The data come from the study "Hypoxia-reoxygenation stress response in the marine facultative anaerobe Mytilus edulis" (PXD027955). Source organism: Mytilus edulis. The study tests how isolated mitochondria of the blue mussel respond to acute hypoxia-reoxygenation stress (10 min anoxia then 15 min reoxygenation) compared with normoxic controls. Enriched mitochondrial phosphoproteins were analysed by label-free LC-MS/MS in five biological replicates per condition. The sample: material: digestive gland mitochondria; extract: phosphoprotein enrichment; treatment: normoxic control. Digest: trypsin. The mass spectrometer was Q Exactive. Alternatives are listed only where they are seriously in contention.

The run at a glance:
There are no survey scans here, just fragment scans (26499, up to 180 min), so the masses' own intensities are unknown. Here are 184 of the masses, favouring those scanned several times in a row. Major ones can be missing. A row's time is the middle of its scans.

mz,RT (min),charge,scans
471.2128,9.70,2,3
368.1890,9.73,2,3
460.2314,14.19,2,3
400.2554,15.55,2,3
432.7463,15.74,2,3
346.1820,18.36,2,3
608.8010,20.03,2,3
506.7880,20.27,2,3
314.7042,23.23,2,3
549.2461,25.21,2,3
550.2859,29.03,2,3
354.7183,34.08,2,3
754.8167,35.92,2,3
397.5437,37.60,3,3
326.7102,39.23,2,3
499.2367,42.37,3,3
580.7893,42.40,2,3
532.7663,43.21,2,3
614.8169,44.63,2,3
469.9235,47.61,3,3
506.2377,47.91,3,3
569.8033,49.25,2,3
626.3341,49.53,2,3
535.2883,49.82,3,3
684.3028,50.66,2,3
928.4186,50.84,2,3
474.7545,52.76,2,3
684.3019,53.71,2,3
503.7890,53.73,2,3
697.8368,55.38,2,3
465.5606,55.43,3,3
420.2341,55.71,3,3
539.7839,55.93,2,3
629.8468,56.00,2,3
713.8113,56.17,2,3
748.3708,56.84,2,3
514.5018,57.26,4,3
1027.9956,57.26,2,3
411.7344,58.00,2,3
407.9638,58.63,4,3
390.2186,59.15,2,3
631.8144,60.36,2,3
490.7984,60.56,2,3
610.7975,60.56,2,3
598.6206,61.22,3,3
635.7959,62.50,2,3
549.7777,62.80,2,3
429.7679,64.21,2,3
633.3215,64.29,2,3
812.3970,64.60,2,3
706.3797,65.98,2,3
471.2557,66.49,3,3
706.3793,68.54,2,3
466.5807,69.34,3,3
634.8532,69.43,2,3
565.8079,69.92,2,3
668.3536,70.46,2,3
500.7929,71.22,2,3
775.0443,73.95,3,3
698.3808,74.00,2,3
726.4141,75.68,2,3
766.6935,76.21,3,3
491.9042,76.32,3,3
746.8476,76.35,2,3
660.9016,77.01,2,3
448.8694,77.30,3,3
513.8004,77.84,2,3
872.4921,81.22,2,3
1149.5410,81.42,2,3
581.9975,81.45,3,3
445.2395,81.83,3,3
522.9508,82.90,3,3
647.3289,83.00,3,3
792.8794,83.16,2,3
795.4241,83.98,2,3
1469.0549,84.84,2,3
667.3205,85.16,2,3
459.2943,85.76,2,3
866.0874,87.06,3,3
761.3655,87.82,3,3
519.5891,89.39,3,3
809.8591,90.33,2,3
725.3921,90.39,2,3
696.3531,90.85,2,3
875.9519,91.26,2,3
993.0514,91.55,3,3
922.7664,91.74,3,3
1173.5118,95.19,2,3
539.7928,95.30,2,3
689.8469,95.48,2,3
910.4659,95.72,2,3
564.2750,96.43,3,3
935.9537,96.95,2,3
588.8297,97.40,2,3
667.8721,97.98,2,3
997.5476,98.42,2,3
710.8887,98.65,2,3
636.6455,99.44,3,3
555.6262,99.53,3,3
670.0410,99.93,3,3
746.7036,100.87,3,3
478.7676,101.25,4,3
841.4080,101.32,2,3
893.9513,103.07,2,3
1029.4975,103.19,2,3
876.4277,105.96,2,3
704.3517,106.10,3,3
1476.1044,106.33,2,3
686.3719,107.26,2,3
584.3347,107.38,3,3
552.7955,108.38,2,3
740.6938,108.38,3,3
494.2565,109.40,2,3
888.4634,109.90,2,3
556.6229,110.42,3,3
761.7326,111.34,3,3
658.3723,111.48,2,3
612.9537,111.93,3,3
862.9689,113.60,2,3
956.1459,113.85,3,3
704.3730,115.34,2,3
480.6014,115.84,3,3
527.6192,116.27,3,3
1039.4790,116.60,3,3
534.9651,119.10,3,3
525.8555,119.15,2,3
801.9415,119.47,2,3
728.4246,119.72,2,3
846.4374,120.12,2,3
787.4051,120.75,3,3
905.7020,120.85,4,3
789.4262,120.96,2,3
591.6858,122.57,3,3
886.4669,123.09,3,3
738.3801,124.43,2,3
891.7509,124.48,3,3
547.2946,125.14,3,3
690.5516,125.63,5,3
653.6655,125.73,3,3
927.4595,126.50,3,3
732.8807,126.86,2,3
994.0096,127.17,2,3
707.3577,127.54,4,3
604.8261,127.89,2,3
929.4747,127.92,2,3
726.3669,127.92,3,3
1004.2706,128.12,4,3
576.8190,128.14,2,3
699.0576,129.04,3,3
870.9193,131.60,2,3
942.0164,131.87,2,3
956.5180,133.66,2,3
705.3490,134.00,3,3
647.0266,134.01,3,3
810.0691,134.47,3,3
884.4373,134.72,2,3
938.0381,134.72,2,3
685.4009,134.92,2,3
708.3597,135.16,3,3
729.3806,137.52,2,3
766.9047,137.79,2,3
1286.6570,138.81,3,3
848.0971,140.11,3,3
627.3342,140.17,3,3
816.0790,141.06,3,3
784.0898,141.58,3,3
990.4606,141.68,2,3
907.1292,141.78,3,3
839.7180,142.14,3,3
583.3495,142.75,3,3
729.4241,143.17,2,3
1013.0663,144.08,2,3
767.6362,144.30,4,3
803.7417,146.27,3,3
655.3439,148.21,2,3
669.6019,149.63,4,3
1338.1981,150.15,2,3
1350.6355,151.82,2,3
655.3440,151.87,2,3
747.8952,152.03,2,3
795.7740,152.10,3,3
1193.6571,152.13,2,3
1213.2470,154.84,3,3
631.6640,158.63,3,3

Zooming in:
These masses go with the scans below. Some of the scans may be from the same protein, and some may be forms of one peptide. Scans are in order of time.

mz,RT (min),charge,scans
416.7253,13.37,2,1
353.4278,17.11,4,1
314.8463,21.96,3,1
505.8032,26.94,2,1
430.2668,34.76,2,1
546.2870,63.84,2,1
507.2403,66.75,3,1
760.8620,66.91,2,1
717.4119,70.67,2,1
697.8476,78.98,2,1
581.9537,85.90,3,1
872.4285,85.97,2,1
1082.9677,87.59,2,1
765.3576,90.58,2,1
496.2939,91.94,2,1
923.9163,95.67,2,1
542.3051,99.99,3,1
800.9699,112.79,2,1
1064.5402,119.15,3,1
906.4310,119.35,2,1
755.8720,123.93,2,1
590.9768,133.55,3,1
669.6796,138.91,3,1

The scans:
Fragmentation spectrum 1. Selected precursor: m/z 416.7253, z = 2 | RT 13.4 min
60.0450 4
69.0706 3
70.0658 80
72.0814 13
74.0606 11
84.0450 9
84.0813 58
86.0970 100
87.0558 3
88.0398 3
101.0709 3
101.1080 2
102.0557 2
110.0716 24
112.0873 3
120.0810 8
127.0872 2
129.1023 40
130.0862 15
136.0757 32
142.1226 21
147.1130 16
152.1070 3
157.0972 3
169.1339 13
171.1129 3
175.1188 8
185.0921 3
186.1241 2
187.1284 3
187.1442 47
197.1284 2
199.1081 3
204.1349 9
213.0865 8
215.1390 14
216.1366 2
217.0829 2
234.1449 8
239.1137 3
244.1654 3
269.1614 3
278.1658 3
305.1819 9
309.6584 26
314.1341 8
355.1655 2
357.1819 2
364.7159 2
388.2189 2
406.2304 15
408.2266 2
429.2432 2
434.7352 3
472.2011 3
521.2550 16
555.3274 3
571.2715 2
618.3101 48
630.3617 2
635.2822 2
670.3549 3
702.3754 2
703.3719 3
Suggested sequence: ITPDTASK
P(correct): 99%
Close rivals: none found
Ion assignments:
60.0450 4 imm. S
69.0706 3 ?
70.0658 80 imm. P
72.0814 13 ?
74.0606 11 imm. T
84.0450 9 ?
84.0813 58 imm. K-NH3
86.0970 100 imm. L/I
87.0558 3 ?
88.0398 3 imm. D
101.0709 3 ?
101.1080 2 imm. K
102.0557 2 ?
110.0716 24 ?
112.0873 3 ?
120.0810 8 ?
127.0872 2 ?
129.1023 40 y1-H2O
130.0862 15 y1-NH3
136.0757 32 ?
142.1226 21 ?
147.1130 16 y1
152.1070 3 ?
157.0972 3 ?
169.1339 13 ?
171.1129 3 internal TP-CO
175.1188 8 ?
185.0921 3 internal PD-CO
186.1241 2 ?
187.1284 3 ?
187.1442 47 a2
197.1284 2 b2-H2O
199.1081 3 internal TP
204.1349 9 ?
213.0865 8 internal PD
215.1390 14 b2
216.1366 2 y2-H2O
217.0829 2 internal DT
234.1449 8 y2
239.1137 3 ?
244.1654 3 ?
269.1614 3 ?
278.1658 3 ?
305.1819 9 y3
309.6584 26 y6++
314.1341 8 internal TPD
355.1655 2 ?
357.1819 2 ?
364.7159 2 ?
388.2189 2 y4-H2O
406.2304 15 y4
408.2266 2 ?
429.2432 2 ?
434.7352 3 ?
472.2011 3 internal PDTAS
521.2550 16 y5
555.3274 3 ?
571.2715 2 ?
618.3101 48 y6
630.3617 2 ?
635.2822 2 ?
670.3549 3 ?
702.3754 2 ?
703.3719 3 ?

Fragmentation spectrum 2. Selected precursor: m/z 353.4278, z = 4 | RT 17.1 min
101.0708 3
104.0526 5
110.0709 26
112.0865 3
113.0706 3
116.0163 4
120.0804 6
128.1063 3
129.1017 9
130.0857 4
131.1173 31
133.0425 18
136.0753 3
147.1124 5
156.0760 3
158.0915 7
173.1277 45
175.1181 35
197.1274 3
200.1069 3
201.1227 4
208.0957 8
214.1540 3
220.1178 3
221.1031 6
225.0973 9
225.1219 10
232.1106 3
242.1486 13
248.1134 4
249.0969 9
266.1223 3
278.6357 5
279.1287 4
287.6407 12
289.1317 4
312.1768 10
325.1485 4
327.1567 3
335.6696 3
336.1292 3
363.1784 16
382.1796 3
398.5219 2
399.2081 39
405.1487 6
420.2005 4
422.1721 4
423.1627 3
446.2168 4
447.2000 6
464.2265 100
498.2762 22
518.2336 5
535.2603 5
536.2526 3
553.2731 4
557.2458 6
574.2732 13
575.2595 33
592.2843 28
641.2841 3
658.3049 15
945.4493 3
Suggested sequence: SLQHSSLC[Carbamidomethyl]VSHR
P(correct): 99%
Close rivals: none found
Ion assignments:
101.0708 3 imm. Q
104.0526 5 ?
110.0709 26 imm. H
112.0865 3 imm. R-NH3
113.0706 3 ?
116.0163 4 ?
120.0804 6 ?
128.1063 3 ?
129.1017 9 ?
130.0857 4 ?
131.1173 31 ?
133.0425 18 imm. C(cam)
136.0753 3 ?
147.1124 5 ?
156.0760 3 ?
158.0915 7 y1-NH3
173.1277 45 a2
175.1181 35 y1
197.1274 3 ?
200.1069 3 y3++
201.1227 4 b2
208.0957 8 ?
214.1540 3 internal LQ-CO
220.1178 3 ?
221.1031 6 ?
225.0973 9 internal HS
225.1219 10 ?
232.1106 3 ?
242.1486 13 internal LQ
248.1134 4 ?
249.0969 9 ?
266.1223 3 internal QH
278.6357 5 ?
279.1287 4 ?
287.6407 12 ?
289.1317 4 ?
312.1768 10 y2
325.1485 4 ?
327.1567 3 ?
335.6696 3 ?
336.1292 3 ?
363.1784 16 ?
382.1796 3 y3-NH3
398.5219 2 ?
399.2081 39 y3
405.1487 6 ?
420.2005 4 ?
422.1721 4 ?
423.1627 3 ?
446.2168 4 ?
447.2000 6 ?
464.2265 100 y8-H2O++
498.2762 22 y4
518.2336 5 ?
535.2603 5 b5-H2O
536.2526 3 ?
553.2731 4 b5
557.2458 6 ?
574.2732 13 ?
575.2595 33 ?
592.2843 28 ?
641.2841 3 y5-NH3
658.3049 15 y5
945.4493 3 y8

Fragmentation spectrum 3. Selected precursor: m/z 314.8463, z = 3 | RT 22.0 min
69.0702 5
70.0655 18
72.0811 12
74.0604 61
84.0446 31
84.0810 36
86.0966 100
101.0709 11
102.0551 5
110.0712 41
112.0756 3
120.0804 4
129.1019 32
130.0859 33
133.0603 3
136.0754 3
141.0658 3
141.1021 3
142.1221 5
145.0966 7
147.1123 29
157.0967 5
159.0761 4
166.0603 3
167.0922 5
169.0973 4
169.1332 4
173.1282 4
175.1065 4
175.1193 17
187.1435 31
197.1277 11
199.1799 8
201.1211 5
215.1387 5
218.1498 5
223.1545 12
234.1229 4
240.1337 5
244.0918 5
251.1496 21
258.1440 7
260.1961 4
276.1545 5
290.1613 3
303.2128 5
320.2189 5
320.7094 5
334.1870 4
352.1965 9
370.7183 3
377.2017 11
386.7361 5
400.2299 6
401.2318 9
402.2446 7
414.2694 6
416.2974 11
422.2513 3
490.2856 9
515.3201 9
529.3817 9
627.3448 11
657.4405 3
Suggested sequence: TTLHLTEK
P(correct): 99%
Close rivals: none found
Ion assignments:
69.0702 5 ?
70.0655 18 ?
72.0811 12 ?
74.0604 61 y1++
84.0446 31 imm. E-H2O
84.0810 36 imm. K-NH3
86.0966 100 imm. L/I
101.0709 11 ?
102.0551 5 imm. E
110.0712 41 imm. H
112.0756 3 ?
120.0804 4 ?
129.1019 32 y1-H2O
130.0859 33 y1-NH3
133.0603 3 ?
136.0754 3 ?
141.0658 3 ?
141.1021 3 ?
142.1221 5 ?
145.0966 7 ?
147.1123 29 y1
157.0967 5 ?
159.0761 4 ?
166.0603 3 ?
167.0922 5 ?
169.0973 4 ?
169.1332 4 ?
173.1282 4 ?
175.1065 4 a2
175.1193 17 ?
187.1435 31 internal TL-CO
197.1277 11 internal TL-H2O
199.1799 8 ?
201.1211 5 ?
215.1387 5 internal TL
218.1498 5 ?
223.1545 12 internal LH-CO
234.1229 4 ?
240.1337 5 ?
244.0918 5 ?
251.1496 21 internal LH
258.1440 7 y2-H2O
260.1961 4 ?
276.1545 5 y2
290.1613 3 ?
303.2128 5 ?
320.2189 5 ?
320.7094 5 ?
334.1870 4 internal TLH-H2O
352.1965 9 internal TLH
370.7183 3 y6++
377.2017 11 y3
386.7361 5 ?
400.2299 6 ?
401.2318 9 ?
402.2446 7 ?
414.2694 6 ?
416.2974 11 ?
422.2513 3 ?
490.2856 9 y4
515.3201 9 ?
529.3817 9 ?
627.3448 11 y5
657.4405 3 ?

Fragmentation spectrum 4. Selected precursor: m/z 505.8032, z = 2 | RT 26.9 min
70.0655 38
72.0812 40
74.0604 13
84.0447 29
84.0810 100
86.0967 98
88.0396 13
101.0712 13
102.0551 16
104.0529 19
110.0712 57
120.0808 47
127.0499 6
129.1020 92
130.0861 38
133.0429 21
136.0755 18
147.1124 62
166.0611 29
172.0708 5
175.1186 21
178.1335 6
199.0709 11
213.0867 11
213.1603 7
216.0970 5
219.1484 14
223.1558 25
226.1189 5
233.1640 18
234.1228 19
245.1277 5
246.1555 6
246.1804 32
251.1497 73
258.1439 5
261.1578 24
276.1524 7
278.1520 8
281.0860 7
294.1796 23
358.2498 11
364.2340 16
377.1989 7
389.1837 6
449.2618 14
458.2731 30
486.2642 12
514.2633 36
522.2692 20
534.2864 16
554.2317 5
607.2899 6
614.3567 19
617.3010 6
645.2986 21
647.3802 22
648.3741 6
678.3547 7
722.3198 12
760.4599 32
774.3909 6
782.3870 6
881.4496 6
Suggested sequence: LHILTSQAK
P(correct): 99%
Close rivals: none found
Ion assignments:
70.0655 38 ?
72.0812 40 ?
74.0604 13 imm. T
84.0447 29 imm. Q-NH3
84.0810 100 imm. K-NH3
86.0967 98 imm. L/I
88.0396 13 ?
101.0712 13 imm. Q
102.0551 16 ?
104.0529 19 ?
110.0712 57 imm. H
120.0808 47 ?
127.0499 6 ?
129.1020 92 y1-H2O
130.0861 38 y1-NH3
133.0429 21 ?
136.0755 18 ?
147.1124 62 y1
166.0611 29 ?
172.0708 5 ?
175.1186 21 ?
178.1335 6 ?
199.0709 11 ?
213.0867 11 ?
213.1603 7 ?
216.0970 5 ?
219.1484 14 ?
223.1558 25 a2
226.1189 5 ?
233.1640 18 ?
234.1228 19 ?
245.1277 5 ?
246.1555 6 ?
246.1804 32 ?
251.1497 73 b2
258.1439 5 ?
261.1578 24 ?
276.1524 7 ?
278.1520 8 ?
281.0860 7 ?
294.1796 23 ?
358.2498 11 ?
364.2340 16 b3
377.1989 7 ?
389.1837 6 ?
449.2618 14 y8++
458.2731 30 ?
486.2642 12 ?
514.2633 36 ?
522.2692 20 ?
534.2864 16 y5
554.2317 5 ?
607.2899 6 ?
614.3567 19 ?
617.3010 6 ?
645.2986 21 ?
647.3802 22 y6
648.3741 6 ?
678.3547 7 ?
722.3198 12 ?
760.4599 32 y7
774.3909 6 ?
782.3870 6 ?
881.4496 6 ?

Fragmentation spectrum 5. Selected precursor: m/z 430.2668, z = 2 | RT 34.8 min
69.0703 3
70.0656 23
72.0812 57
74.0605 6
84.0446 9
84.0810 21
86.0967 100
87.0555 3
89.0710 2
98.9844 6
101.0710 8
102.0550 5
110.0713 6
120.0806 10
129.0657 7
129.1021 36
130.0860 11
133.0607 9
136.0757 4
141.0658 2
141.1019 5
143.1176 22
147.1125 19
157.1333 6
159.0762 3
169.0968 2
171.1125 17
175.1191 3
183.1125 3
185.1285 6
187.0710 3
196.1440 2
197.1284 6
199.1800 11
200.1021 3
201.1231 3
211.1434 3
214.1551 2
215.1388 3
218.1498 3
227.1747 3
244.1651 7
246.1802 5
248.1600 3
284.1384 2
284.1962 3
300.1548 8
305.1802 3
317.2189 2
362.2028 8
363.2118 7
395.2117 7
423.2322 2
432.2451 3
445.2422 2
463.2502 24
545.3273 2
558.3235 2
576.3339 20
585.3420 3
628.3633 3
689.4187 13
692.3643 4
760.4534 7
Suggested sequence: VAIITGGTK
P(correct): 99%
Close rivals: none found
Ion assignments:
69.0703 3 ?
70.0656 23 ?
72.0812 57 imm. V
74.0605 6 imm. T
84.0446 9 ?
84.0810 21 imm. K-NH3
86.0967 100 imm. L/I
87.0555 3 ?
89.0710 2 ?
98.9844 6 ?
101.0710 8 ?
102.0550 5 ?
110.0713 6 ?
120.0806 10 ?
129.0657 7 ?
129.1021 36 y1-H2O
130.0860 11 y1-NH3
133.0607 9 ?
136.0757 4 ?
141.0658 2 internal TG-H2O
141.1019 5 ?
143.1176 22 a2
147.1125 19 y1
157.1333 6 internal AI-CO
159.0762 3 internal TG
169.0968 2 ?
171.1125 17 b2
175.1191 3 ?
183.1125 3 ?
185.1285 6 internal AI
187.0710 3 ?
196.1440 2 ?
197.1284 6 internal IT-H2O
199.1800 11 internal II-CO
200.1021 3 ?
201.1231 3 ?
211.1434 3 ?
214.1551 2 ?
215.1388 3 internal IT
218.1498 3 ?
227.1747 3 internal II
244.1651 7 ?
246.1802 5 ?
248.1600 3 y2
284.1384 2 ?
284.1962 3 b3
300.1548 8 ?
305.1802 3 y3
317.2189 2 ?
362.2028 8 y4
363.2118 7 ?
395.2117 7 ?
423.2322 2 ?
432.2451 3 ?
445.2422 2 y5-H2O
463.2502 24 y5
545.3273 2 ?
558.3235 2 y6-H2O
576.3339 20 y6
585.3420 3 ?
628.3633 3 ?
689.4187 13 y7
692.3643 4 ?
760.4534 7 y8

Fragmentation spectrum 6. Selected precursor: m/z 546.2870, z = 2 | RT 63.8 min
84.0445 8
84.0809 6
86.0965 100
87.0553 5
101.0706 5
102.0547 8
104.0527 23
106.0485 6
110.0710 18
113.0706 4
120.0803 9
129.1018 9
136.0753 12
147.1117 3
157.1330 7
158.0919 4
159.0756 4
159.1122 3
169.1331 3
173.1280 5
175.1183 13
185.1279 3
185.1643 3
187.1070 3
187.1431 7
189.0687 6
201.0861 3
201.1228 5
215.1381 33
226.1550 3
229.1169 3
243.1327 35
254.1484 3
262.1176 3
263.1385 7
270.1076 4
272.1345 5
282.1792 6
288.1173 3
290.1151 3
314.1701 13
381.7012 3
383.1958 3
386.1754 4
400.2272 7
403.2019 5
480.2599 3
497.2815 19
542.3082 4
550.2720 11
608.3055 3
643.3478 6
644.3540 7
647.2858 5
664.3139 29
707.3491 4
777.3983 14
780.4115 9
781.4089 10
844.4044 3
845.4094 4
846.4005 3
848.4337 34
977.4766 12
Suggested sequence: IEAINFNNR picked at isotope +1
P(correct): 99%
Close rivals: none found
Ion assignments:
84.0445 8 imm. E-H2O
84.0809 6 ?
86.0965 100 imm. L/I
87.0553 5 imm. N
101.0706 5 ?
102.0547 8 imm. E
104.0527 23 ?
106.0485 6 ?
110.0710 18 ?
113.0706 4 ?
120.0803 9 imm. F
129.1018 9 ?
136.0753 12 ?
147.1117 3 ?
157.1330 7 internal AI-CO
158.0919 4 y1-NH3
159.0756 4 ?
159.1122 3 ?
169.1331 3 ?
173.1280 5 ?
175.1183 13 y1
185.1279 3 internal AI
185.1643 3 ?
187.1070 3 ?
187.1431 7 ?
189.0687 6 ?
201.0861 3 internal EA
201.1228 5 ?
215.1381 33 a2
226.1550 3 ?
229.1169 3 ?
243.1327 35 b2
254.1484 3 ?
262.1176 3 internal NF
263.1385 7 ?
270.1076 4 ?
272.1345 5 y2-NH3
282.1792 6 ?
288.1173 3 ?
290.1151 3 ?
314.1701 13 b3
381.7012 3 ?
383.1958 3 ?
386.1754 4 y3-NH3
400.2272 7 ?
403.2019 5 y3
480.2599 3 ?
497.2815 19 ?
542.3082 4 ?
550.2720 11 y4
608.3055 3 ?
643.3478 6 ?
644.3540 7 ?
647.2858 5 y5-NH3
664.3139 29 y5
707.3491 4 ?
777.3983 14 y6
780.4115 9 ?
781.4089 10 ?
844.4044 3 ?
845.4094 4 ?
846.4005 3 ?
848.4337 34 y7
977.4766 12 y8

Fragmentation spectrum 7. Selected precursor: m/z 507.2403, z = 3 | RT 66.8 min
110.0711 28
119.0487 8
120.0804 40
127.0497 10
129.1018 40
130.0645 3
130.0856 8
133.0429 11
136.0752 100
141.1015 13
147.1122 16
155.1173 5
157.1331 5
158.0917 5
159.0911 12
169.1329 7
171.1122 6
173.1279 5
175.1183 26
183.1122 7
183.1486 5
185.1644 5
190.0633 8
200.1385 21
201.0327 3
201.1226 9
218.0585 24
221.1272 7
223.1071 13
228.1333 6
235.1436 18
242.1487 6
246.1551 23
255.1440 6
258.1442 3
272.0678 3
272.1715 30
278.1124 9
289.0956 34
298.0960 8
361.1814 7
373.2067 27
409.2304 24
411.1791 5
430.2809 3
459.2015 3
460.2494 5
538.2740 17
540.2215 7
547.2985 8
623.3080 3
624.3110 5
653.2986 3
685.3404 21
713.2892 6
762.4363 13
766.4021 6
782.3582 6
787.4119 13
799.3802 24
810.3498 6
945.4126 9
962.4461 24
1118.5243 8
Suggested sequence: C[Carbamidomethyl]GALGVYNFEHPR
P(correct): 99%
Close rivals: none found
Ion assignments:
110.0711 28 imm. H
119.0487 8 ?
120.0804 40 imm. F
127.0497 10 ?
129.1018 40 ?
130.0645 3 ?
130.0856 8 ?
133.0429 11 a1
136.0752 100 imm. Y
141.1015 13 ?
147.1122 16 ?
155.1173 5 ?
157.1331 5 ?
158.0917 5 y1-NH3
159.0911 12 ?
169.1329 7 ?
171.1122 6 internal LG
173.1279 5 ?
175.1183 26 y1
183.1122 7 ?
183.1486 5 ?
185.1644 5 ?
190.0633 8 a2
200.1385 21 ?
201.0327 3 ?
201.1226 9 ?
218.0585 24 b2
221.1272 7 ?
223.1071 13 ?
228.1333 6 ?
235.1436 18 ?
242.1487 6 internal GAL
246.1551 23 ?
255.1440 6 y2-NH3
258.1442 3 ?
272.0678 3 ?
272.1715 30 y2
278.1124 9 internal YN
289.0956 34 b3
298.0960 8 ?
361.1814 7 ?
373.2067 27 ?
409.2304 24 y3
411.1791 5 ?
430.2809 3 ?
459.2015 3 b5
460.2494 5 ?
538.2740 17 y4
540.2215 7 ?
547.2985 8 ?
623.3080 3 ?
624.3110 5 ?
653.2986 3 ?
685.3404 21 y5
713.2892 6 ?
762.4363 13 ?
766.4021 6 ?
782.3582 6 y6-NH3
787.4119 13 ?
799.3802 24 y6
810.3498 6 ?
945.4126 9 y7-NH3
962.4461 24 y7
1118.5243 8 ?

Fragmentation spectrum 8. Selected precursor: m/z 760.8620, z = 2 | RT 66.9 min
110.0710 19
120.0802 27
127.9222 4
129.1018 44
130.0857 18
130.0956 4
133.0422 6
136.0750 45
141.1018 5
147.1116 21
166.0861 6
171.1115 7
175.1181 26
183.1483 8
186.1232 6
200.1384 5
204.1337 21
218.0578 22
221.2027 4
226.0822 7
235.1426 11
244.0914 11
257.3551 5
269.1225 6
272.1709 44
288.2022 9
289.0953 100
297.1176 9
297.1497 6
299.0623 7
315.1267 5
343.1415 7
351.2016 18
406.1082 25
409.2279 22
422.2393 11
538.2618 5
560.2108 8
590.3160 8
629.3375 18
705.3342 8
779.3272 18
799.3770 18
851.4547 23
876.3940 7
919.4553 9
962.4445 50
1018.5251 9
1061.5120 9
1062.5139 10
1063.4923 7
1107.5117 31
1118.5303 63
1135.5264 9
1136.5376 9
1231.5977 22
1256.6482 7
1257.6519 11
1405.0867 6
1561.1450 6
Suggested sequence: C[Carbamidomethyl]GALGVYNFEHPR picked at isotope +1
P(correct): 99%
Close rivals: none found
Ion assignments:
110.0710 19 imm. H
120.0802 27 imm. F
127.9222 4 ?
129.1018 44 ?
130.0857 18 ?
130.0956 4 ?
133.0422 6 a1
136.0750 45 imm. Y
141.1018 5 ?
147.1116 21 ?
166.0861 6 ?
171.1115 7 internal LG
175.1181 26 y1
183.1483 8 ?
186.1232 6 ?
200.1384 5 ?
204.1337 21 ?
218.0578 22 b2
221.2027 4 ?
226.0822 7 ?
235.1426 11 ?
244.0914 11 ?
257.3551 5 ?
269.1225 6 ?
272.1709 44 y2
288.2022 9 ?
289.0953 100 b3
297.1176 9 ?
297.1497 6 ?
299.0623 7 ?
315.1267 5 ?
343.1415 7 ?
351.2016 18 ?
406.1082 25 ?
409.2279 22 y3
422.2393 11 ?
538.2618 5 ?
560.2108 8 ?
590.3160 8 ?
629.3375 18 ?
705.3342 8 ?
779.3272 18 ?
799.3770 18 y6
851.4547 23 ?
876.3940 7 ?
919.4553 9 ?
962.4445 50 y7
1018.5251 9 ?
1061.5120 9 y8
1062.5139 10 y8 iso1
1063.4923 7 ?
1107.5117 31 ?
1118.5303 63 y9
1135.5264 9 ?
1136.5376 9 ?
1231.5977 22 ?
1256.6482 7 ?
1257.6519 11 ?
1405.0867 6 ?
1561.1450 6 ?

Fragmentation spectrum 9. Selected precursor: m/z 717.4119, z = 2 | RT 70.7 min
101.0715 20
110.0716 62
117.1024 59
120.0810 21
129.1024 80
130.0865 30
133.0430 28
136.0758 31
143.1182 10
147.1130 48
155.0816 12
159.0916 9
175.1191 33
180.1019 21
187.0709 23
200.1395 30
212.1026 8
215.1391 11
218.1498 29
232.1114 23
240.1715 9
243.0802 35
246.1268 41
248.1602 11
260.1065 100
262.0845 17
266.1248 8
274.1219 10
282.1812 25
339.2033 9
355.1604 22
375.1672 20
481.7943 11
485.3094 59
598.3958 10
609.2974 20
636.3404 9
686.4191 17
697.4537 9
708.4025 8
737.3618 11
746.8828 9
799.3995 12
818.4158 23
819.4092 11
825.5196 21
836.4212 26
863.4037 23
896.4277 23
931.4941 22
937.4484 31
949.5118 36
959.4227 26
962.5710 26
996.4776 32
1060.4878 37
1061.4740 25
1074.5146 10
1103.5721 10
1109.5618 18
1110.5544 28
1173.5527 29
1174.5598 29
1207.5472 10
Suggested sequence: EGVSVHQVLPGIAK
P(correct): 99%
Close rivals: none found
Ion assignments:
101.0715 20 imm. Q
110.0716 62 imm. H
117.1024 59 ?
120.0810 21 ?
129.1024 80 y1-H2O
130.0865 30 y1-NH3
133.0430 28 ?
136.0758 31 ?
143.1182 10 ?
147.1130 48 y1
155.0816 12 ?
159.0916 9 ?
175.1191 33 ?
180.1019 21 ?
187.0709 23 b2
200.1395 30 y2-H2O
212.1026 8 ?
215.1391 11 ?
218.1498 29 y2
232.1114 23 ?
240.1715 9 ?
243.0802 35 ?
246.1268 41 ?
248.1602 11 ?
260.1065 100 ?
262.0845 17 ?
266.1248 8 ?
274.1219 10 ?
282.1812 25 ?
339.2033 9 internal PGIA
355.1604 22 b4-H2O
375.1672 20 ?
481.7943 11 y9++
485.3094 59 y5
598.3958 10 y6
609.2974 20 b6
636.3404 9 ?
686.4191 17 ?
697.4537 9 y7
708.4025 8 precursor-H2O++
737.3618 11 b7
746.8828 9 ?
799.3995 12 ?
818.4158 23 b8-H2O
819.4092 11 b8-NH3
825.5196 21 y8
836.4212 26 b8
863.4037 23 ?
896.4277 23 ?
931.4941 22 b9-H2O
937.4484 31 ?
949.5118 36 b9
959.4227 26 ?
962.5710 26 y9
996.4776 32 ?
1060.4878 37 ?
1061.4740 25 ?
1074.5146 10 ?
1103.5721 10 b11
1109.5618 18 ?
1110.5544 28 ?
1173.5527 29 ?
1174.5598 29 ?
1207.5472 10 ?

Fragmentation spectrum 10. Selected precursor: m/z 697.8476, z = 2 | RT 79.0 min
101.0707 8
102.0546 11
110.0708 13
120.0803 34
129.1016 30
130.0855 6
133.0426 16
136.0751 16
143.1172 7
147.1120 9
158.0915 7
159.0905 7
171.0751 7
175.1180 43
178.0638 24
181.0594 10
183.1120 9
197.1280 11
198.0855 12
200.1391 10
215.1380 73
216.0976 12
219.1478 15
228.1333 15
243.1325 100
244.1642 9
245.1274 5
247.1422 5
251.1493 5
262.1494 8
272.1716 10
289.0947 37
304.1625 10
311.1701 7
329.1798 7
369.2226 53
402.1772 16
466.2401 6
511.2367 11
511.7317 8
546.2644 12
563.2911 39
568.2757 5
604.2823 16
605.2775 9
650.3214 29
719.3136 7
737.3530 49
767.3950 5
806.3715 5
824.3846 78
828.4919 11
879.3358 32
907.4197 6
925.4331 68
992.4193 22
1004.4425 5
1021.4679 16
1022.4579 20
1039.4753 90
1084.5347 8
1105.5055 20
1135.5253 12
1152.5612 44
Suggested sequence: LEINTSSSPFGSR
P(correct): 99%
Close rivals: none found
Ion assignments:
101.0707 8 ?
102.0546 11 imm. E
110.0708 13 ?
120.0803 34 imm. F
129.1016 30 ?
130.0855 6 ?
133.0426 16 ?
136.0751 16 ?
143.1172 7 ?
147.1120 9 ?
158.0915 7 y1-NH3
159.0905 7 ?
171.0751 7 ?
175.1180 43 y1
178.0638 24 ?
181.0594 10 ?
183.1120 9 ?
197.1280 11 ?
198.0855 12 internal NT-H2O
200.1391 10 internal IN-CO
215.1380 73 a2
216.0976 12 internal NT
219.1478 15 ?
228.1333 15 internal IN
243.1325 100 b2
244.1642 9 ?
245.1274 5 internal PF
247.1422 5 ?
251.1493 5 ?
262.1494 8 y2
272.1716 10 ?
289.0947 37 ?
304.1625 10 ?
311.1701 7 internal INT-H2O
329.1798 7 internal INT
369.2226 53 ?
402.1772 16 ?
466.2401 6 y4
511.2367 11 y10-H2O++
511.7317 8 y10-NH3++
546.2644 12 y5-NH3
563.2911 39 y5
568.2757 5 ?
604.2823 16 ?
605.2775 9 ?
650.3214 29 y6
719.3136 7 ?
737.3530 49 y7
767.3950 5 ?
806.3715 5 y8-H2O
824.3846 78 y8
828.4919 11 ?
879.3358 32 ?
907.4197 6 y9-H2O
925.4331 68 y9
992.4193 22 ?
1004.4425 5 ?
1021.4679 16 y10-H2O
1022.4579 20 ?
1039.4753 90 y10
1084.5347 8 ?
1105.5055 20 ?
1135.5253 12 y11-NH3
1152.5612 44 y11
Likely also present: C[Carbamidomethyl]QLIC[Carbamidomethyl]DQWDR, 2+, precursor 697.30. Ions: 289.0947 (b2) | 402.1772 (b3) | 604.2823 (y4) | 879.3358 (y6) | 992.4193 (y7) | 1105.5055 (y8)

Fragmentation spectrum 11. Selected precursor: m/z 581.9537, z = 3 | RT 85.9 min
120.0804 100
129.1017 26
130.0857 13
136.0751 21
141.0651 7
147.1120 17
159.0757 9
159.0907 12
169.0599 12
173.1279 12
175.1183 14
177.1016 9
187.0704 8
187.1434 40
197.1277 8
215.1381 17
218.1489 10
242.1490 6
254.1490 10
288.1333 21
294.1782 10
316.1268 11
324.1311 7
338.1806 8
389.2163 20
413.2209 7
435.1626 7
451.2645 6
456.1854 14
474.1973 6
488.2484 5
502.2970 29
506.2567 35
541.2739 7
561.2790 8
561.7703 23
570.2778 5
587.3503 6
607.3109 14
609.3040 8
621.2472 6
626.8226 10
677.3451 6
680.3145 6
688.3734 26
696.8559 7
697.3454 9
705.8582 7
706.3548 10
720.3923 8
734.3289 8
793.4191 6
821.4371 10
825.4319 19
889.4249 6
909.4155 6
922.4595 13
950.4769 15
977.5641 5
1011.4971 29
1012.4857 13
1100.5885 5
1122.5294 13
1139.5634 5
Suggested sequence: EGFGTLQGEHWLGNAK
P(correct): 99%
Close rivals: none found
Ion assignments:
120.0804 100 imm. F
129.1017 26 y1-H2O
130.0857 13 y1-NH3
136.0751 21 ?
141.0651 7 ?
147.1120 17 y1
159.0757 9 a2
159.0907 12 imm. W
169.0599 12 b2-H2O
173.1279 12 ?
175.1183 14 ?
177.1016 9 ?
187.0704 8 b2
187.1434 40 internal TL-CO
197.1277 8 internal TL-H2O
215.1381 17 internal TL
218.1489 10 y2
242.1490 6 internal LQ
254.1490 10 ?
288.1333 21 ?
294.1782 10 ?
316.1268 11 b3-H2O
324.1311 7 internal GEH
338.1806 8 ?
389.2163 20 y4
413.2209 7 y7++
435.1626 7 ?
451.2645 6 ?
456.1854 14 ?
474.1973 6 b5-H2O
488.2484 5 ?
502.2970 29 y5
506.2567 35 y9++
541.2739 7 ?
561.2790 8 y10-H2O++
561.7703 23 y10-NH3++
570.2778 5 y10++
587.3503 6 ?
607.3109 14 ?
609.3040 8 ?
621.2472 6 ?
626.8226 10 y11++
677.3451 6 y12++
680.3145 6 ?
688.3734 26 y6
696.8559 7 y13-H2O++
697.3454 9 y13-NH3++
705.8582 7 y13++
706.3548 10 y13++ iso1
720.3923 8 ?
734.3289 8 ?
793.4191 6 ?
821.4371 10 ?
825.4319 19 y7
889.4249 6 ?
909.4155 6 ?
922.4595 13 ?
950.4769 15 ?
977.5641 5 ?
1011.4971 29 y9
1012.4857 13 ?
1100.5885 5 ?
1122.5294 13 y10-NH3
1139.5634 5 y10

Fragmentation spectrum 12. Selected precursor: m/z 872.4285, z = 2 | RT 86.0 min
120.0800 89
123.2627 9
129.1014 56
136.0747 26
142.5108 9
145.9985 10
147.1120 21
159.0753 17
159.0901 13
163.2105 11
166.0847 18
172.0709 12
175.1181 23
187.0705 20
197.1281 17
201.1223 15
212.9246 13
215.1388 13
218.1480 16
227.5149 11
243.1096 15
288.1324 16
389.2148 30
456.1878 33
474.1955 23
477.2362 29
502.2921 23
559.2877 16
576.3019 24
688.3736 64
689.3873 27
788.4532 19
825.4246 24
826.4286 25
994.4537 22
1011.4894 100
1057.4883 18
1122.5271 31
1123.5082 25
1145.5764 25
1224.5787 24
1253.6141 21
The same neutral mass as scan 11, in a different charge state and at about the same time. Recurring here: that scan's b2, y1, y2, y4, y5, y6, y7 and y9.
Suggested sequence: EGFGTLQGEHWLGNAK
P(correct): 99%
Close rivals: none found
Ion assignments:
120.0800 89 imm. F
123.2627 9 ?
129.1014 56 y1-H2O
136.0747 26 ?
142.5108 9 ?
145.9985 10 ?
147.1120 21 y1
159.0753 17 a2
159.0901 13 imm. W
163.2105 11 ?
166.0847 18 ?
172.0709 12 internal GN
175.1181 23 ?
187.0705 20 b2
197.1281 17 internal TL-H2O
201.1223 15 y2-NH3
212.9246 13 ?
215.1388 13 internal TL
218.1480 16 y2
227.5149 11 ?
243.1096 15 ?
288.1324 16 ?
389.2148 30 y4
456.1878 33 ?
474.1955 23 b5-H2O
477.2362 29 ?
502.2921 23 y5
559.2877 16 ?
576.3019 24 ?
688.3736 64 y6
689.3873 27 ?
788.4532 19 ?
825.4246 24 y7
826.4286 25 y7 iso1
994.4537 22 y9-NH3
1011.4894 100 y9
1057.4883 18 ?
1122.5271 31 y10-NH3
1123.5082 25 ?
1145.5764 25 ?
1224.5787 24 ?
1253.6141 21 ?

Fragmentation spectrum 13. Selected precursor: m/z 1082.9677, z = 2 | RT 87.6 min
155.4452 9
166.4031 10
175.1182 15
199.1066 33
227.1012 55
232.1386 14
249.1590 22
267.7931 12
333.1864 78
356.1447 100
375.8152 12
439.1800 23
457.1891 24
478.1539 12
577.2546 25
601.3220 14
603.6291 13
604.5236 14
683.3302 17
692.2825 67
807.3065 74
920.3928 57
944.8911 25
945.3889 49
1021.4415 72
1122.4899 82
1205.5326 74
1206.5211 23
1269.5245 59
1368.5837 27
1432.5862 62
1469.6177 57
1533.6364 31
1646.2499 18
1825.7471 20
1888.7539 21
Suggested sequence: YLPEETYM[Oxidation]TTLDDEDTGR
P(correct): 99%
Close rivals: none found
Ion assignments:
155.4452 9 ?
166.4031 10 ?
175.1182 15 y1
199.1066 33 internal PE-CO
227.1012 55 internal PE
232.1386 14 y2
249.1590 22 a2
267.7931 12 ?
333.1864 78 y3
356.1447 100 internal PEE
375.8152 12 ?
439.1800 23 ?
457.1891 24 internal PEET
478.1539 12 ?
577.2546 25 y5
601.3220 14 ?
603.6291 13 ?
604.5236 14 ?
683.3302 17 ?
692.2825 67 y6
807.3065 74 y7
920.3928 57 y8
944.8911 25 y16++
945.3889 49 y16++ iso1
1021.4415 72 y9
1122.4899 82 y10
1205.5326 74 y11-CH4SO
1206.5211 23 ?
1269.5245 59 y11
1368.5837 27 y12-CH4SO
1432.5862 62 y12
1469.6177 57 ?
1533.6364 31 y13
1646.2499 18 ?
1825.7471 20 ?
1888.7539 21 y16

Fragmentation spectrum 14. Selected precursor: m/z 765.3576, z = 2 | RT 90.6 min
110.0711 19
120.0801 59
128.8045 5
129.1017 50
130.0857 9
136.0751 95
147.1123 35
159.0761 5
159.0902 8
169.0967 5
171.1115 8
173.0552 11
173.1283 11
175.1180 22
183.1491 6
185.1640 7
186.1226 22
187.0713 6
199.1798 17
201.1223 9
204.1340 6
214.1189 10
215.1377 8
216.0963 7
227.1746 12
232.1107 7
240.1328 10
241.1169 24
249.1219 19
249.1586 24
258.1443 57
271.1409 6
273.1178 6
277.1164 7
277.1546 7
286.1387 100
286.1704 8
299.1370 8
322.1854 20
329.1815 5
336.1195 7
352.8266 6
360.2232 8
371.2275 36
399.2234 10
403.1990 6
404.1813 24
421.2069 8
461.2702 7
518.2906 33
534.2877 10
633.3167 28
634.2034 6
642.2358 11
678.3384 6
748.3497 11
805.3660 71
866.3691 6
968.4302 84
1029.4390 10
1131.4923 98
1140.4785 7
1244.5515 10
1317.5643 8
Suggested sequence: DGLIYYGDDGTNVK
P(correct): 99%
Close rivals: none found
Ion assignments:
110.0711 19 ?
120.0801 59 ?
128.8045 5 ?
129.1017 50 y1-H2O
130.0857 9 y1-NH3
136.0751 95 imm. Y
147.1123 35 y1
159.0761 5 internal GT
159.0902 8 ?
169.0967 5 ?
171.1115 8 internal GL
173.0552 11 b2
173.1283 11 ?
175.1180 22 ?
183.1491 6 ?
185.1640 7 ?
186.1226 22 internal NV-CO
187.0713 6 ?
199.1798 17 internal LI-CO
201.1223 9 ?
204.1340 6 ?
214.1189 10 internal NV
215.1377 8 ?
216.0963 7 internal TN
227.1746 12 internal LI
232.1107 7 ?
240.1328 10 ?
241.1169 24 ?
249.1219 19 ?
249.1586 24 internal IY-CO
258.1443 57 a3
271.1409 6 ?
273.1178 6 internal GTN
277.1164 7 ?
277.1546 7 internal IY
286.1387 100 b3
286.1704 8 ?
299.1370 8 ?
322.1854 20 ?
329.1815 5 ?
336.1195 7 internal YGD
352.8266 6 ?
360.2232 8 y3
371.2275 36 a4
399.2234 10 b4
403.1990 6 ?
404.1813 24 ?
421.2069 8 ?
461.2702 7 y4
518.2906 33 y5
534.2877 10 ?
633.3167 28 y6
634.2034 6 ?
642.2358 11 ?
678.3384 6 ?
748.3497 11 y7
805.3660 71 y8
866.3691 6 ?
968.4302 84 y9
1029.4390 10 ?
1131.4923 98 y10
1140.4785 7 ?
1244.5515 10 ?
1317.5643 8 ?

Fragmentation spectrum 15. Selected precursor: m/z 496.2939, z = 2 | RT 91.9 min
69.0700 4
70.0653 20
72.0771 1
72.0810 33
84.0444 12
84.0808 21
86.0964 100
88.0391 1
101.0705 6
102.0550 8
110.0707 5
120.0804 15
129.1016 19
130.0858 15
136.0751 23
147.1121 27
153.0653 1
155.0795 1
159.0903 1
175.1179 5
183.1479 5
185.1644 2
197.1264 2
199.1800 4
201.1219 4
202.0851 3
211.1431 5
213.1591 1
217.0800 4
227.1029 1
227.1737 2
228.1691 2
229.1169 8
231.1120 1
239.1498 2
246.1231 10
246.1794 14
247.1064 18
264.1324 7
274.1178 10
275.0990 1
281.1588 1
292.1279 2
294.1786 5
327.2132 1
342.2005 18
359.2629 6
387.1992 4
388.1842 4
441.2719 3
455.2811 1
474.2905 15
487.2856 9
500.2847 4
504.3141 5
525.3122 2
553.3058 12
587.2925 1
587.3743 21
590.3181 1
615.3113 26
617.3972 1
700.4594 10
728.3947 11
Suggested sequence: QYILDIVK
P(correct): 99%
Close rivals: none found
Ion assignments:
69.0700 4 ?
70.0653 20 ?
72.0771 1 ?
72.0810 33 imm. V
84.0444 12 imm. Q-NH3
84.0808 21 imm. K-NH3
86.0964 100 imm. L/I
88.0391 1 imm. D
101.0705 6 a1
102.0550 8 ?
110.0707 5 ?
120.0804 15 ?
129.1016 19 y1-H2O
130.0858 15 y1-NH3
136.0751 23 imm. Y
147.1121 27 y1
153.0653 1 ?
155.0795 1 ?
159.0903 1 ?
175.1179 5 ?
183.1479 5 ?
185.1644 2 internal IV-CO
197.1264 2 ?
199.1800 4 internal IL-CO
201.1219 4 internal LD-CO
202.0851 3 ?
211.1431 5 ?
213.1591 1 internal IV
217.0800 4 ?
227.1029 1 ?
227.1737 2 internal IL
228.1691 2 y2-H2O
229.1169 8 internal LD
231.1120 1 ?
239.1498 2 ?
246.1231 10 ?
246.1794 14 y2
247.1064 18 ?
264.1324 7 a2
274.1178 10 b2-H2O
275.0990 1 b2-NH3
281.1588 1 ?
292.1279 2 b2
294.1786 5 ?
327.2132 1 ?
342.2005 18 internal ILD
359.2629 6 y3
387.1992 4 b3-H2O
388.1842 4 b3-NH3
441.2719 3 internal LDIV
455.2811 1 internal ILDI
474.2905 15 y4
487.2856 9 precursor-H2O++
500.2847 4 b4-H2O
504.3141 5 ?
525.3122 2 ?
553.3058 12 ?
587.2925 1 ?
587.3743 21 y5
590.3181 1 ?
615.3113 26 b5-H2O
617.3972 1 ?
700.4594 10 y6
728.3947 11 b6-H2O

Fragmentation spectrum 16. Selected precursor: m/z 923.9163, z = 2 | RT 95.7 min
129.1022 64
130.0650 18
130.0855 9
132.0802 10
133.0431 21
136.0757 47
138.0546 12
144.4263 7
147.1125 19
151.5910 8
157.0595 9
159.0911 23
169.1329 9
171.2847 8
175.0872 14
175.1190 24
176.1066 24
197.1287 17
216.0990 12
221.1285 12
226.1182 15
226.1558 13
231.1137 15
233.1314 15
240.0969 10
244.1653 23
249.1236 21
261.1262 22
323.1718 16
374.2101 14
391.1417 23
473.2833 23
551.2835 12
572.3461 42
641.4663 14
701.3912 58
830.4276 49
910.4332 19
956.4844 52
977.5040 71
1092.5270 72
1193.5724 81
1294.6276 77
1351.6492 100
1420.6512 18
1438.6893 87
Suggested sequence: FTC[Carbamidomethyl]SGTTDFEEVANLR
P(correct): 99%
Close rivals: none found
Ion assignments:
129.1022 64 ?
130.0650 18 ?
130.0855 9 ?
132.0802 10 ?
133.0431 21 imm. C(cam)
136.0757 47 ?
138.0546 12 ?
144.4263 7 ?
147.1125 19 ?
151.5910 8 ?
157.0595 9 ?
159.0911 23 ?
169.1329 9 ?
171.2847 8 ?
175.0872 14 ?
175.1190 24 y1
176.1066 24 ?
197.1287 17 ?
216.0990 12 ?
221.1285 12 a2
226.1182 15 ?
226.1558 13 ?
231.1137 15 b2-H2O
233.1314 15 ?
240.0969 10 ?
244.1653 23 ?
249.1236 21 b2
261.1262 22 ?
323.1718 16 ?
374.2101 14 ?
391.1417 23 b3-H2O
473.2833 23 y4
551.2835 12 ?
572.3461 42 y5
641.4663 14 ?
701.3912 58 y6
830.4276 49 y7
910.4332 19 ?
956.4844 52 ?
977.5040 71 y8
1092.5270 72 y9
1193.5724 81 y10
1294.6276 77 y11
1351.6492 100 y12
1420.6512 18 y13-H2O
1438.6893 87 y13

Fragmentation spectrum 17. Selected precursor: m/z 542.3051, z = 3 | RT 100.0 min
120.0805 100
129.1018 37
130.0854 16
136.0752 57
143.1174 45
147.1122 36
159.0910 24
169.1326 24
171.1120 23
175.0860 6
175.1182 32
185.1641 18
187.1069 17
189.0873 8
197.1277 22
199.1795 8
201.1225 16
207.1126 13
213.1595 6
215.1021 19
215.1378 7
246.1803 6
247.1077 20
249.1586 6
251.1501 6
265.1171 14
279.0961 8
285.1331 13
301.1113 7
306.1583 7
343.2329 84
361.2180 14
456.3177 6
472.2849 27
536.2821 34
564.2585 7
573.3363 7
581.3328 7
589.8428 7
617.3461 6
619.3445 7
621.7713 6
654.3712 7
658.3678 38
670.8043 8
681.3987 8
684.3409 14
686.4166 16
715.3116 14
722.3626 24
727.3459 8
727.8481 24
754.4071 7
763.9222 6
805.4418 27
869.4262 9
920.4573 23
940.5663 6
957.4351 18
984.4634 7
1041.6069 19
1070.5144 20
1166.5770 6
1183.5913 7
Suggested sequence: VAEFHTELELLPVK
P(correct): 99%
Close rivals: none found
Ion assignments:
120.0805 100 imm. F
129.1018 37 y1-H2O
130.0854 16 y1-NH3
136.0752 57 ?
143.1174 45 a2
147.1122 36 y1
159.0910 24 ?
169.1326 24 ?
171.1120 23 b2
175.0860 6 ?
175.1182 32 ?
185.1641 18 ?
187.1069 17 ?
189.0873 8 ?
197.1277 22 ?
199.1795 8 ?
201.1225 16 ?
207.1126 13 ?
213.1595 6 ?
215.1021 19 ?
215.1378 7 ?
246.1803 6 y2
247.1077 20 ?
249.1586 6 ?
251.1501 6 ?
265.1171 14 ?
279.0961 8 ?
285.1331 13 ?
301.1113 7 ?
306.1583 7 ?
343.2329 84 y3
361.2180 14 ?
456.3177 6 y4
472.2849 27 ?
536.2821 34 ?
564.2585 7 ?
573.3363 7 ?
581.3328 7 y10-NH3++
589.8428 7 y10++
617.3461 6 ?
619.3445 7 ?
621.7713 6 ?
654.3712 7 y11-H2O++
658.3678 38 ?
670.8043 8 ?
681.3987 8 ?
684.3409 14 ?
686.4166 16 ?
715.3116 14 ?
722.3626 24 ?
727.3459 8 ?
727.8481 24 ?
754.4071 7 y13-H2O++
763.9222 6 ?
805.4418 27 ?
869.4262 9 ?
920.4573 23 ?
940.5663 6 y8
957.4351 18 ?
984.4634 7 ?
1041.6069 19 y9
1070.5144 20 ?
1166.5770 6 ?
1183.5913 7 ?

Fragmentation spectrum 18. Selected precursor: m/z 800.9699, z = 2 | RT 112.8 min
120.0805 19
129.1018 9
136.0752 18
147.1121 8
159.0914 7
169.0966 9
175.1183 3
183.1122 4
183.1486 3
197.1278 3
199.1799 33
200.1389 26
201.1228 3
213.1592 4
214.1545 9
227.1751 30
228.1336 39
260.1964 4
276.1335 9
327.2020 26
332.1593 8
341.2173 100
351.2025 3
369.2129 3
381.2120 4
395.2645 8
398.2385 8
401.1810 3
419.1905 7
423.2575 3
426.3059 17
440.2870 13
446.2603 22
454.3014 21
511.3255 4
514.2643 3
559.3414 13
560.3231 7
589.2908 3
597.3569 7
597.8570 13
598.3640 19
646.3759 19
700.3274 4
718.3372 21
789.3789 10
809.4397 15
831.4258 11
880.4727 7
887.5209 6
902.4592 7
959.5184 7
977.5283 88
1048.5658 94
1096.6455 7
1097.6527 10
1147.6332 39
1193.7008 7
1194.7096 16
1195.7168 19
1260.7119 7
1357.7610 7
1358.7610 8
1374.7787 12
Suggested sequence: IINLVAPAYSLGEIK
P(correct): 99%
Close rivals: none found
Ion assignments:
120.0805 19 ?
129.1018 9 y1-H2O
136.0752 18 imm. Y
147.1121 8 y1
159.0914 7 ?
169.0966 9 internal AP
175.1183 3 ?
183.1122 4 internal SL-H2O
183.1486 3 ?
197.1278 3 ?
199.1799 33 a2
200.1389 26 internal IN-CO
201.1228 3 internal SL
213.1592 4 internal LV
214.1545 9 ?
227.1751 30 b2
228.1336 39 internal IN
260.1964 4 y2
276.1335 9 ?
327.2020 26 internal NLV
332.1593 8 internal PAY
341.2173 100 b3
351.2025 3 ?
369.2129 3 ?
381.2120 4 ?
395.2645 8 ?
398.2385 8 internal NLVA
401.1810 3 ?
419.1905 7 internal PAYS
423.2575 3 ?
426.3059 17 a4
440.2870 13 internal INLV
446.2603 22 y4
454.3014 21 b4
511.3255 4 ?
514.2643 3 ?
559.3414 13 y5
560.3231 7 ?
589.2908 3 ?
597.3569 7 ?
597.8570 13 ?
598.3640 19 ?
646.3759 19 y6
700.3274 4 ?
718.3372 21 ?
789.3789 10 ?
809.4397 15 y7
831.4258 11 ?
880.4727 7 y8
887.5209 6 ?
902.4592 7 ?
959.5184 7 y9-H2O
977.5283 88 y9
1048.5658 94 y10
1096.6455 7 ?
1097.6527 10 ?
1147.6332 39 y11
1193.7008 7 ?
1194.7096 16 ?
1195.7168 19 ?
1260.7119 7 y12
1357.7610 7 ?
1358.7610 8 ?
1374.7787 12 ?

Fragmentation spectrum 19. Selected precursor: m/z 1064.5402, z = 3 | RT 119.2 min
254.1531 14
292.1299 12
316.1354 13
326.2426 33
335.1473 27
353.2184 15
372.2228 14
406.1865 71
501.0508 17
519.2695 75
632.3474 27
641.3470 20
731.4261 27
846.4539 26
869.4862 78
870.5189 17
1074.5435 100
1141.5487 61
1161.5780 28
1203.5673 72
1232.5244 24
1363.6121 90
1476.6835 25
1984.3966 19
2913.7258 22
Suggested sequence: not identified

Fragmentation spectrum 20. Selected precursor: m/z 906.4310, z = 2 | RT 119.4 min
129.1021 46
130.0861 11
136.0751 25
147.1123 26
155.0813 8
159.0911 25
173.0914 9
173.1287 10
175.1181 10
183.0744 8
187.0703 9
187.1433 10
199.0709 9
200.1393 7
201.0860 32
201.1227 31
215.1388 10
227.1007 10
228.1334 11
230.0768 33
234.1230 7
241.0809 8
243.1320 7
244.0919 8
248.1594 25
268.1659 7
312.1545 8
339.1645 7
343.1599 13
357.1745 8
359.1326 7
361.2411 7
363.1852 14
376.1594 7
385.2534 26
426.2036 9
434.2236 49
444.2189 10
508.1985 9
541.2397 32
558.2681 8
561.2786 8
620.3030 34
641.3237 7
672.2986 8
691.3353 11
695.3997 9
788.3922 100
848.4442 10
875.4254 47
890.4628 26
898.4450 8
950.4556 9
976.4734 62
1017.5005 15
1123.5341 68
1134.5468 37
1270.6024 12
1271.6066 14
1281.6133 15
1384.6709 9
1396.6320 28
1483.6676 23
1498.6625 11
Suggested sequence: EAINNFFTSPAWADTK
P(correct): 99%
Close rivals: none found
Ion assignments:
129.1021 46 y1-H2O
130.0861 11 y1-NH3
136.0751 25 ?
147.1123 26 y1
155.0813 8 ?
159.0911 25 imm. W
173.0914 9 a2
173.1287 10 ?
175.1181 10 ?
183.0744 8 b2-H2O
187.0703 9 internal AD
187.1433 10 ?
199.0709 9 ?
200.1393 7 internal IN-CO
201.0860 32 b2
201.1227 31 ?
215.1388 10 ?
227.1007 10 ?
228.1334 11 internal IN
230.0768 33 ?
234.1230 7 ?
241.0809 8 ?
243.1320 7 ?
244.0919 8 ?
248.1594 25 y2
268.1659 7 ?
312.1545 8 ?
339.1645 7 ?
343.1599 13 ?
357.1745 8 internal TSPA
359.1326 7 ?
361.2411 7 ?
363.1852 14 y3
376.1594 7 internal NNF
385.2534 26 ?
426.2036 9 ?
434.2236 49 y4
444.2189 10 ?
508.1985 9 ?
541.2397 32 internal PAWAD
558.2681 8 ?
561.2786 8 ?
620.3030 34 y5
641.3237 7 ?
672.2986 8 b6-NH3
691.3353 11 y6
695.3997 9 ?
788.3922 100 y7
848.4442 10 ?
875.4254 47 y8
890.4628 26 ?
898.4450 8 ?
950.4556 9 ?
976.4734 62 y9
1017.5005 15 ?
1123.5341 68 y10
1134.5468 37 ?
1270.6024 12 y11
1271.6066 14 y11 iso1
1281.6133 15 ?
1384.6709 9 y12
1396.6320 28 ?
1483.6676 23 ?
1498.6625 11 ?

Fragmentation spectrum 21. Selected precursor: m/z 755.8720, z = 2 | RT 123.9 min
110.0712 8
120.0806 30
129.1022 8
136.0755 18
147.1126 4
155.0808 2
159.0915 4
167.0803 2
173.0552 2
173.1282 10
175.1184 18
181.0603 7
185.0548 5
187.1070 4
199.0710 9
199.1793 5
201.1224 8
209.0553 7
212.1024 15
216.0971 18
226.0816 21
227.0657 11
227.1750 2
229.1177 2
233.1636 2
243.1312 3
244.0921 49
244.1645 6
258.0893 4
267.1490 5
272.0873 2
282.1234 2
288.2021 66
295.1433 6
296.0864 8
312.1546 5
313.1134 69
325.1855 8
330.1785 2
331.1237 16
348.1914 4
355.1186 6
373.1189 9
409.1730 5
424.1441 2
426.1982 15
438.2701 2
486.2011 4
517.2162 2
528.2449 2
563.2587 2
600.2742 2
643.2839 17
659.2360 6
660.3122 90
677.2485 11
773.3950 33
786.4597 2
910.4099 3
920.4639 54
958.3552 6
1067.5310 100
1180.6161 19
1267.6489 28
Suggested sequence: NESIFFIPC[Carbamidomethyl]DLR
P(correct): 99%
Close rivals: none found
Ion assignments:
110.0712 8 ?
120.0806 30 imm. F
129.1022 8 ?
136.0755 18 ?
147.1126 4 ?
155.0808 2 ?
159.0915 4 ?
167.0803 2 ?
173.0552 2 ?
173.1282 10 internal SI-CO
175.1184 18 y1
181.0603 7 ?
185.0548 5 ?
187.1070 4 ?
199.0710 9 ?
199.1793 5 ?
201.1224 8 internal SI
209.0553 7 ?
212.1024 15 ?
216.0971 18 a2
226.0816 21 b2-H2O
227.0657 11 b2-NH3
227.1750 2 ?
229.1177 2 internal DL
233.1636 2 ?
243.1312 3 ?
244.0921 49 b2
244.1645 6 ?
258.0893 4 internal PC[Carbamidomethyl]
267.1490 5 internal FF-CO
272.0873 2 ?
282.1234 2 ?
288.2021 66 y2
295.1433 6 internal FF
296.0864 8 ?
312.1546 5 ?
313.1134 69 b3-H2O
325.1855 8 ?
330.1785 2 internal SIF-H2O
331.1237 16 b3
348.1914 4 internal SIF
355.1186 6 ?
373.1189 9 internal PC[Carbamidomethyl]D
409.1730 5 ?
424.1441 2 ?
426.1982 15 b4-H2O
438.2701 2 ?
486.2011 4 internal IPC[Carbamidomethyl]D
517.2162 2 ?
528.2449 2 ?
563.2587 2 y4
600.2742 2 ?
643.2839 17 y5-NH3
659.2360 6 ?
660.3122 90 y5
677.2485 11 ?
773.3950 33 y6
786.4597 2 ?
910.4099 3 ?
920.4639 54 y7
958.3552 6 ?
1067.5310 100 y8
1180.6161 19 y9
1267.6489 28 y10

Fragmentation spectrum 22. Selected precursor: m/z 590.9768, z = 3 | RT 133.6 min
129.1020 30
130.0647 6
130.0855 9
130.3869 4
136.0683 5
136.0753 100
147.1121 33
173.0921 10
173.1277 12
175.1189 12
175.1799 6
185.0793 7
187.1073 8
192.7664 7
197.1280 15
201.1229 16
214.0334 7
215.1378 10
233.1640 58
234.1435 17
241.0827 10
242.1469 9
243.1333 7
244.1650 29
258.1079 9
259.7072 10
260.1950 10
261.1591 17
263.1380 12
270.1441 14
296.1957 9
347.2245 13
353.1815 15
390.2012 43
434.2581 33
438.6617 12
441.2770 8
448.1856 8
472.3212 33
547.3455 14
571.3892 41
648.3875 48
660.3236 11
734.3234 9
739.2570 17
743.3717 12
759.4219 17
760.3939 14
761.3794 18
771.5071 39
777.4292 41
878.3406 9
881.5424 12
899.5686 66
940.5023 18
Suggested sequence: FIEIQEAYETLSSIK
P(correct): 99%
Close rivals: none found
Ion assignments:
129.1020 30 y1-H2O
130.0647 6 ?
130.0855 9 y1-NH3
130.3869 4 ?
136.0683 5 ?
136.0753 100 imm. Y
147.1121 33 y1
173.0921 10 ?
173.1277 12 internal LS-CO
175.1189 12 ?
175.1799 6 ?
185.0793 7 ?
187.1073 8 ?
192.7664 7 ?
197.1280 15 internal TL-H2O
201.1229 16 internal LS
214.0334 7 ?
215.1378 10 internal TL
233.1640 58 a2
234.1435 17 ?
241.0827 10 ?
242.1469 9 internal IQ
243.1333 7 internal IE
244.1650 29 ?
258.1079 9 internal QE
259.7072 10 ?
260.1950 10 y2
261.1591 17 b2
263.1380 12 ?
270.1441 14 ?
296.1957 9 ?
347.2245 13 y3
353.1815 15 ?
390.2012 43 b3
434.2581 33 y4
438.6617 12 ?
441.2770 8 ?
448.1856 8 ?
472.3212 33 ?
547.3455 14 y5
571.3892 41 ?
648.3875 48 y6
660.3236 11 ?
734.3234 9 ?
739.2570 17 ?
743.3717 12 b6-NH3
759.4219 17 y7-H2O
760.3939 14 b6
761.3794 18 ?
771.5071 39 ?
777.4292 41 y7
878.3406 9 ?
881.5424 12 ?
899.5686 66 ?
940.5023 18 y8

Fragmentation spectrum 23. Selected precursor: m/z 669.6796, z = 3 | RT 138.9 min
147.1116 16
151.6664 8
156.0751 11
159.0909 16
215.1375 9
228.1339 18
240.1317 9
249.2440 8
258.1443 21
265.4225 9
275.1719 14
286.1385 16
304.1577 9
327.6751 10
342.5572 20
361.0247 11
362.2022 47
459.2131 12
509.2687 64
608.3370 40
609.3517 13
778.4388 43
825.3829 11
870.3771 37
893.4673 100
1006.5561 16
Suggested sequence: LGGTVDDTELIDGLVFSQK
P(correct): 99%
Close rivals: none found
Ion assignments:
147.1116 16 y1
151.6664 8 ?
156.0751 11 ?
159.0909 16 ?
215.1375 9 ?
228.1339 18 b3
240.1317 9 ?
249.2440 8 ?
258.1443 21 y2-NH3
265.4225 9 ?
275.1719 14 y2
286.1385 16 internal IDG
304.1577 9 ?
327.6751 10 ?
342.5572 20 ?
361.0247 11 ?
362.2022 47 y3
459.2131 12 ?
509.2687 64 y4
608.3370 40 y5
609.3517 13 ?
778.4388 43 y7
825.3829 11 ?
870.3771 37 b9-H2O
893.4673 100 y8
1006.5561 16 y9

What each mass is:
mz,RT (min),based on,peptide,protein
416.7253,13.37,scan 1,ITPDTASK,Uncharacterized protein (A0A8S3R3D8)
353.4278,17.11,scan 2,SLQHSSLC[Carbamidomethyl]VSHR,CTP synthase (A0A8S3V6Z6)
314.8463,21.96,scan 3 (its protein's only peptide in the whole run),TTLHLTEK,Phosphatidylinositol-3-phosphatase SAC1 (A0A8S3S599) (rests on one peptide)
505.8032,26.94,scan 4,LHILTSQAK,Fibrinogen-related protein 2 (E7CIB4)
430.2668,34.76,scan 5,VAIITGGTK,RDH13 (A0A8S3VAZ7)
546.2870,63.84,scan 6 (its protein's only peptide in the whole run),IEAINFNNR picked at isotope +1,NRCAM (A0A8S3VFB3) (rests on one peptide)
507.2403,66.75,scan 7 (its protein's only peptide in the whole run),C[Carbamidomethyl]GALGVYNFEHPR,Uncharacterized protein (A0A8S3PZB3) (rests on one peptide)
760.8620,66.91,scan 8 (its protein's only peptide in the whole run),C[Carbamidomethyl]GALGVYNFEHPR picked at isotope +1,Uncharacterized protein (A0A8S3PZB3) (rests on one peptide)
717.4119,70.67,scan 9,EGVSVHQVLPGIAK,RDH13 (A0A8S3VAZ7)
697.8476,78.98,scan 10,LEINTSSSPFGSR,CTP synthase (A0A8S3V6Z6)
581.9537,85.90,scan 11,EGFGTLQGEHWLGNAK,Fibrinogen-related protein 2 (E7CIB4)
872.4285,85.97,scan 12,EGFGTLQGEHWLGNAK,Fibrinogen-related protein 2 (E7CIB4)
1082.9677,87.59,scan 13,YLPEETYM[Oxidation]TTLDDEDTGR,Uncharacterized protein (A0A8S3UWB9)
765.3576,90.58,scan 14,DGLIYYGDDGTNVK,Uncharacterized protein (A0A8S3UWB9) (or a close relative)
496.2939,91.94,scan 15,QYILDIVK,T-complex protein 1 subunit delta (A0A8S3SBG8)
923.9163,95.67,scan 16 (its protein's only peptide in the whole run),FTC[Carbamidomethyl]SGTTDFEEVANLR,NRCAM (A0A8S3VFB3) (rests on one peptide)
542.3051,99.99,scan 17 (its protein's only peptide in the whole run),VAEFHTELELLPVK,26S proteasome non-ATPase regulatory subunit 8 (A0A8S3QXG9) (rests on one peptide)
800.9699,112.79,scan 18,IINLVAPAYSLGEIK,RDH13 (A0A8S3VAZ7)
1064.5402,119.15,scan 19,not assigned,-
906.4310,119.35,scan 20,EAINNFFTSPAWADTK,DnaJ homolog subfamily C member 22 (A0A8S3QR98)
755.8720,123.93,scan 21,NESIFFIPC[Carbamidomethyl]DLR,RDH13 (A0A8S3VAZ7)
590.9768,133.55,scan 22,FIEIQEAYETLSSIK,DnaJ homolog subfamily C member 22 (A0A8S3QR98)
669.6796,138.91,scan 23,LGGTVDDTELIDGLVFSQK,T-complex protein 1 subunit delta (A0A8S3SBG8)

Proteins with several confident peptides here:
- Scans 2 and 10: 2 peptides of CTP synthase (MEDL_62111, A0A8S3V6Z6). These scans cover residues 991-1003 and 1022-1033 of its 1296 residues.
- Scans 4, 11 and 12: 2 peptides of Fibrinogen-related protein 2 (E7CIB4). These scans cover residues 90-114 of its 241 residues.
- Scans 5, 9, 18 and 21: 4 peptides of RDH13 (MEDL_62966, A0A8S3VAZ7). These scans cover residues 54-62, 102-113, 183-197 and 234-247 of its 339 residues.
- Scans 6 and 16: 2 peptides of NRCAM (MEDL_67310, A0A8S3VFB3). These scans cover residues 992-1000 and 1360-1375 of its 2237 residues.
- Scans 13 and 14: 2 peptides of Uncharacterized protein (MEDL_57532, A0A8S3UWB9). These scans cover residues 431-444 and 494-511 of its 607 residues. 1 of the peptides could also come from a close relative.
- Scans 15 and 23: 2 peptides of T-complex protein 1 subunit delta (MEDL_32612, A0A8S3SBG8). These scans cover residues 206-224 and 274-281 of its 477 residues.
- Scans 20 and 22: 2 peptides of DnaJ homolog subfamily C member 22 (MEDL_12270, A0A8S3QR98). These scans cover residues 210-225 and 306-320 of its 343 residues.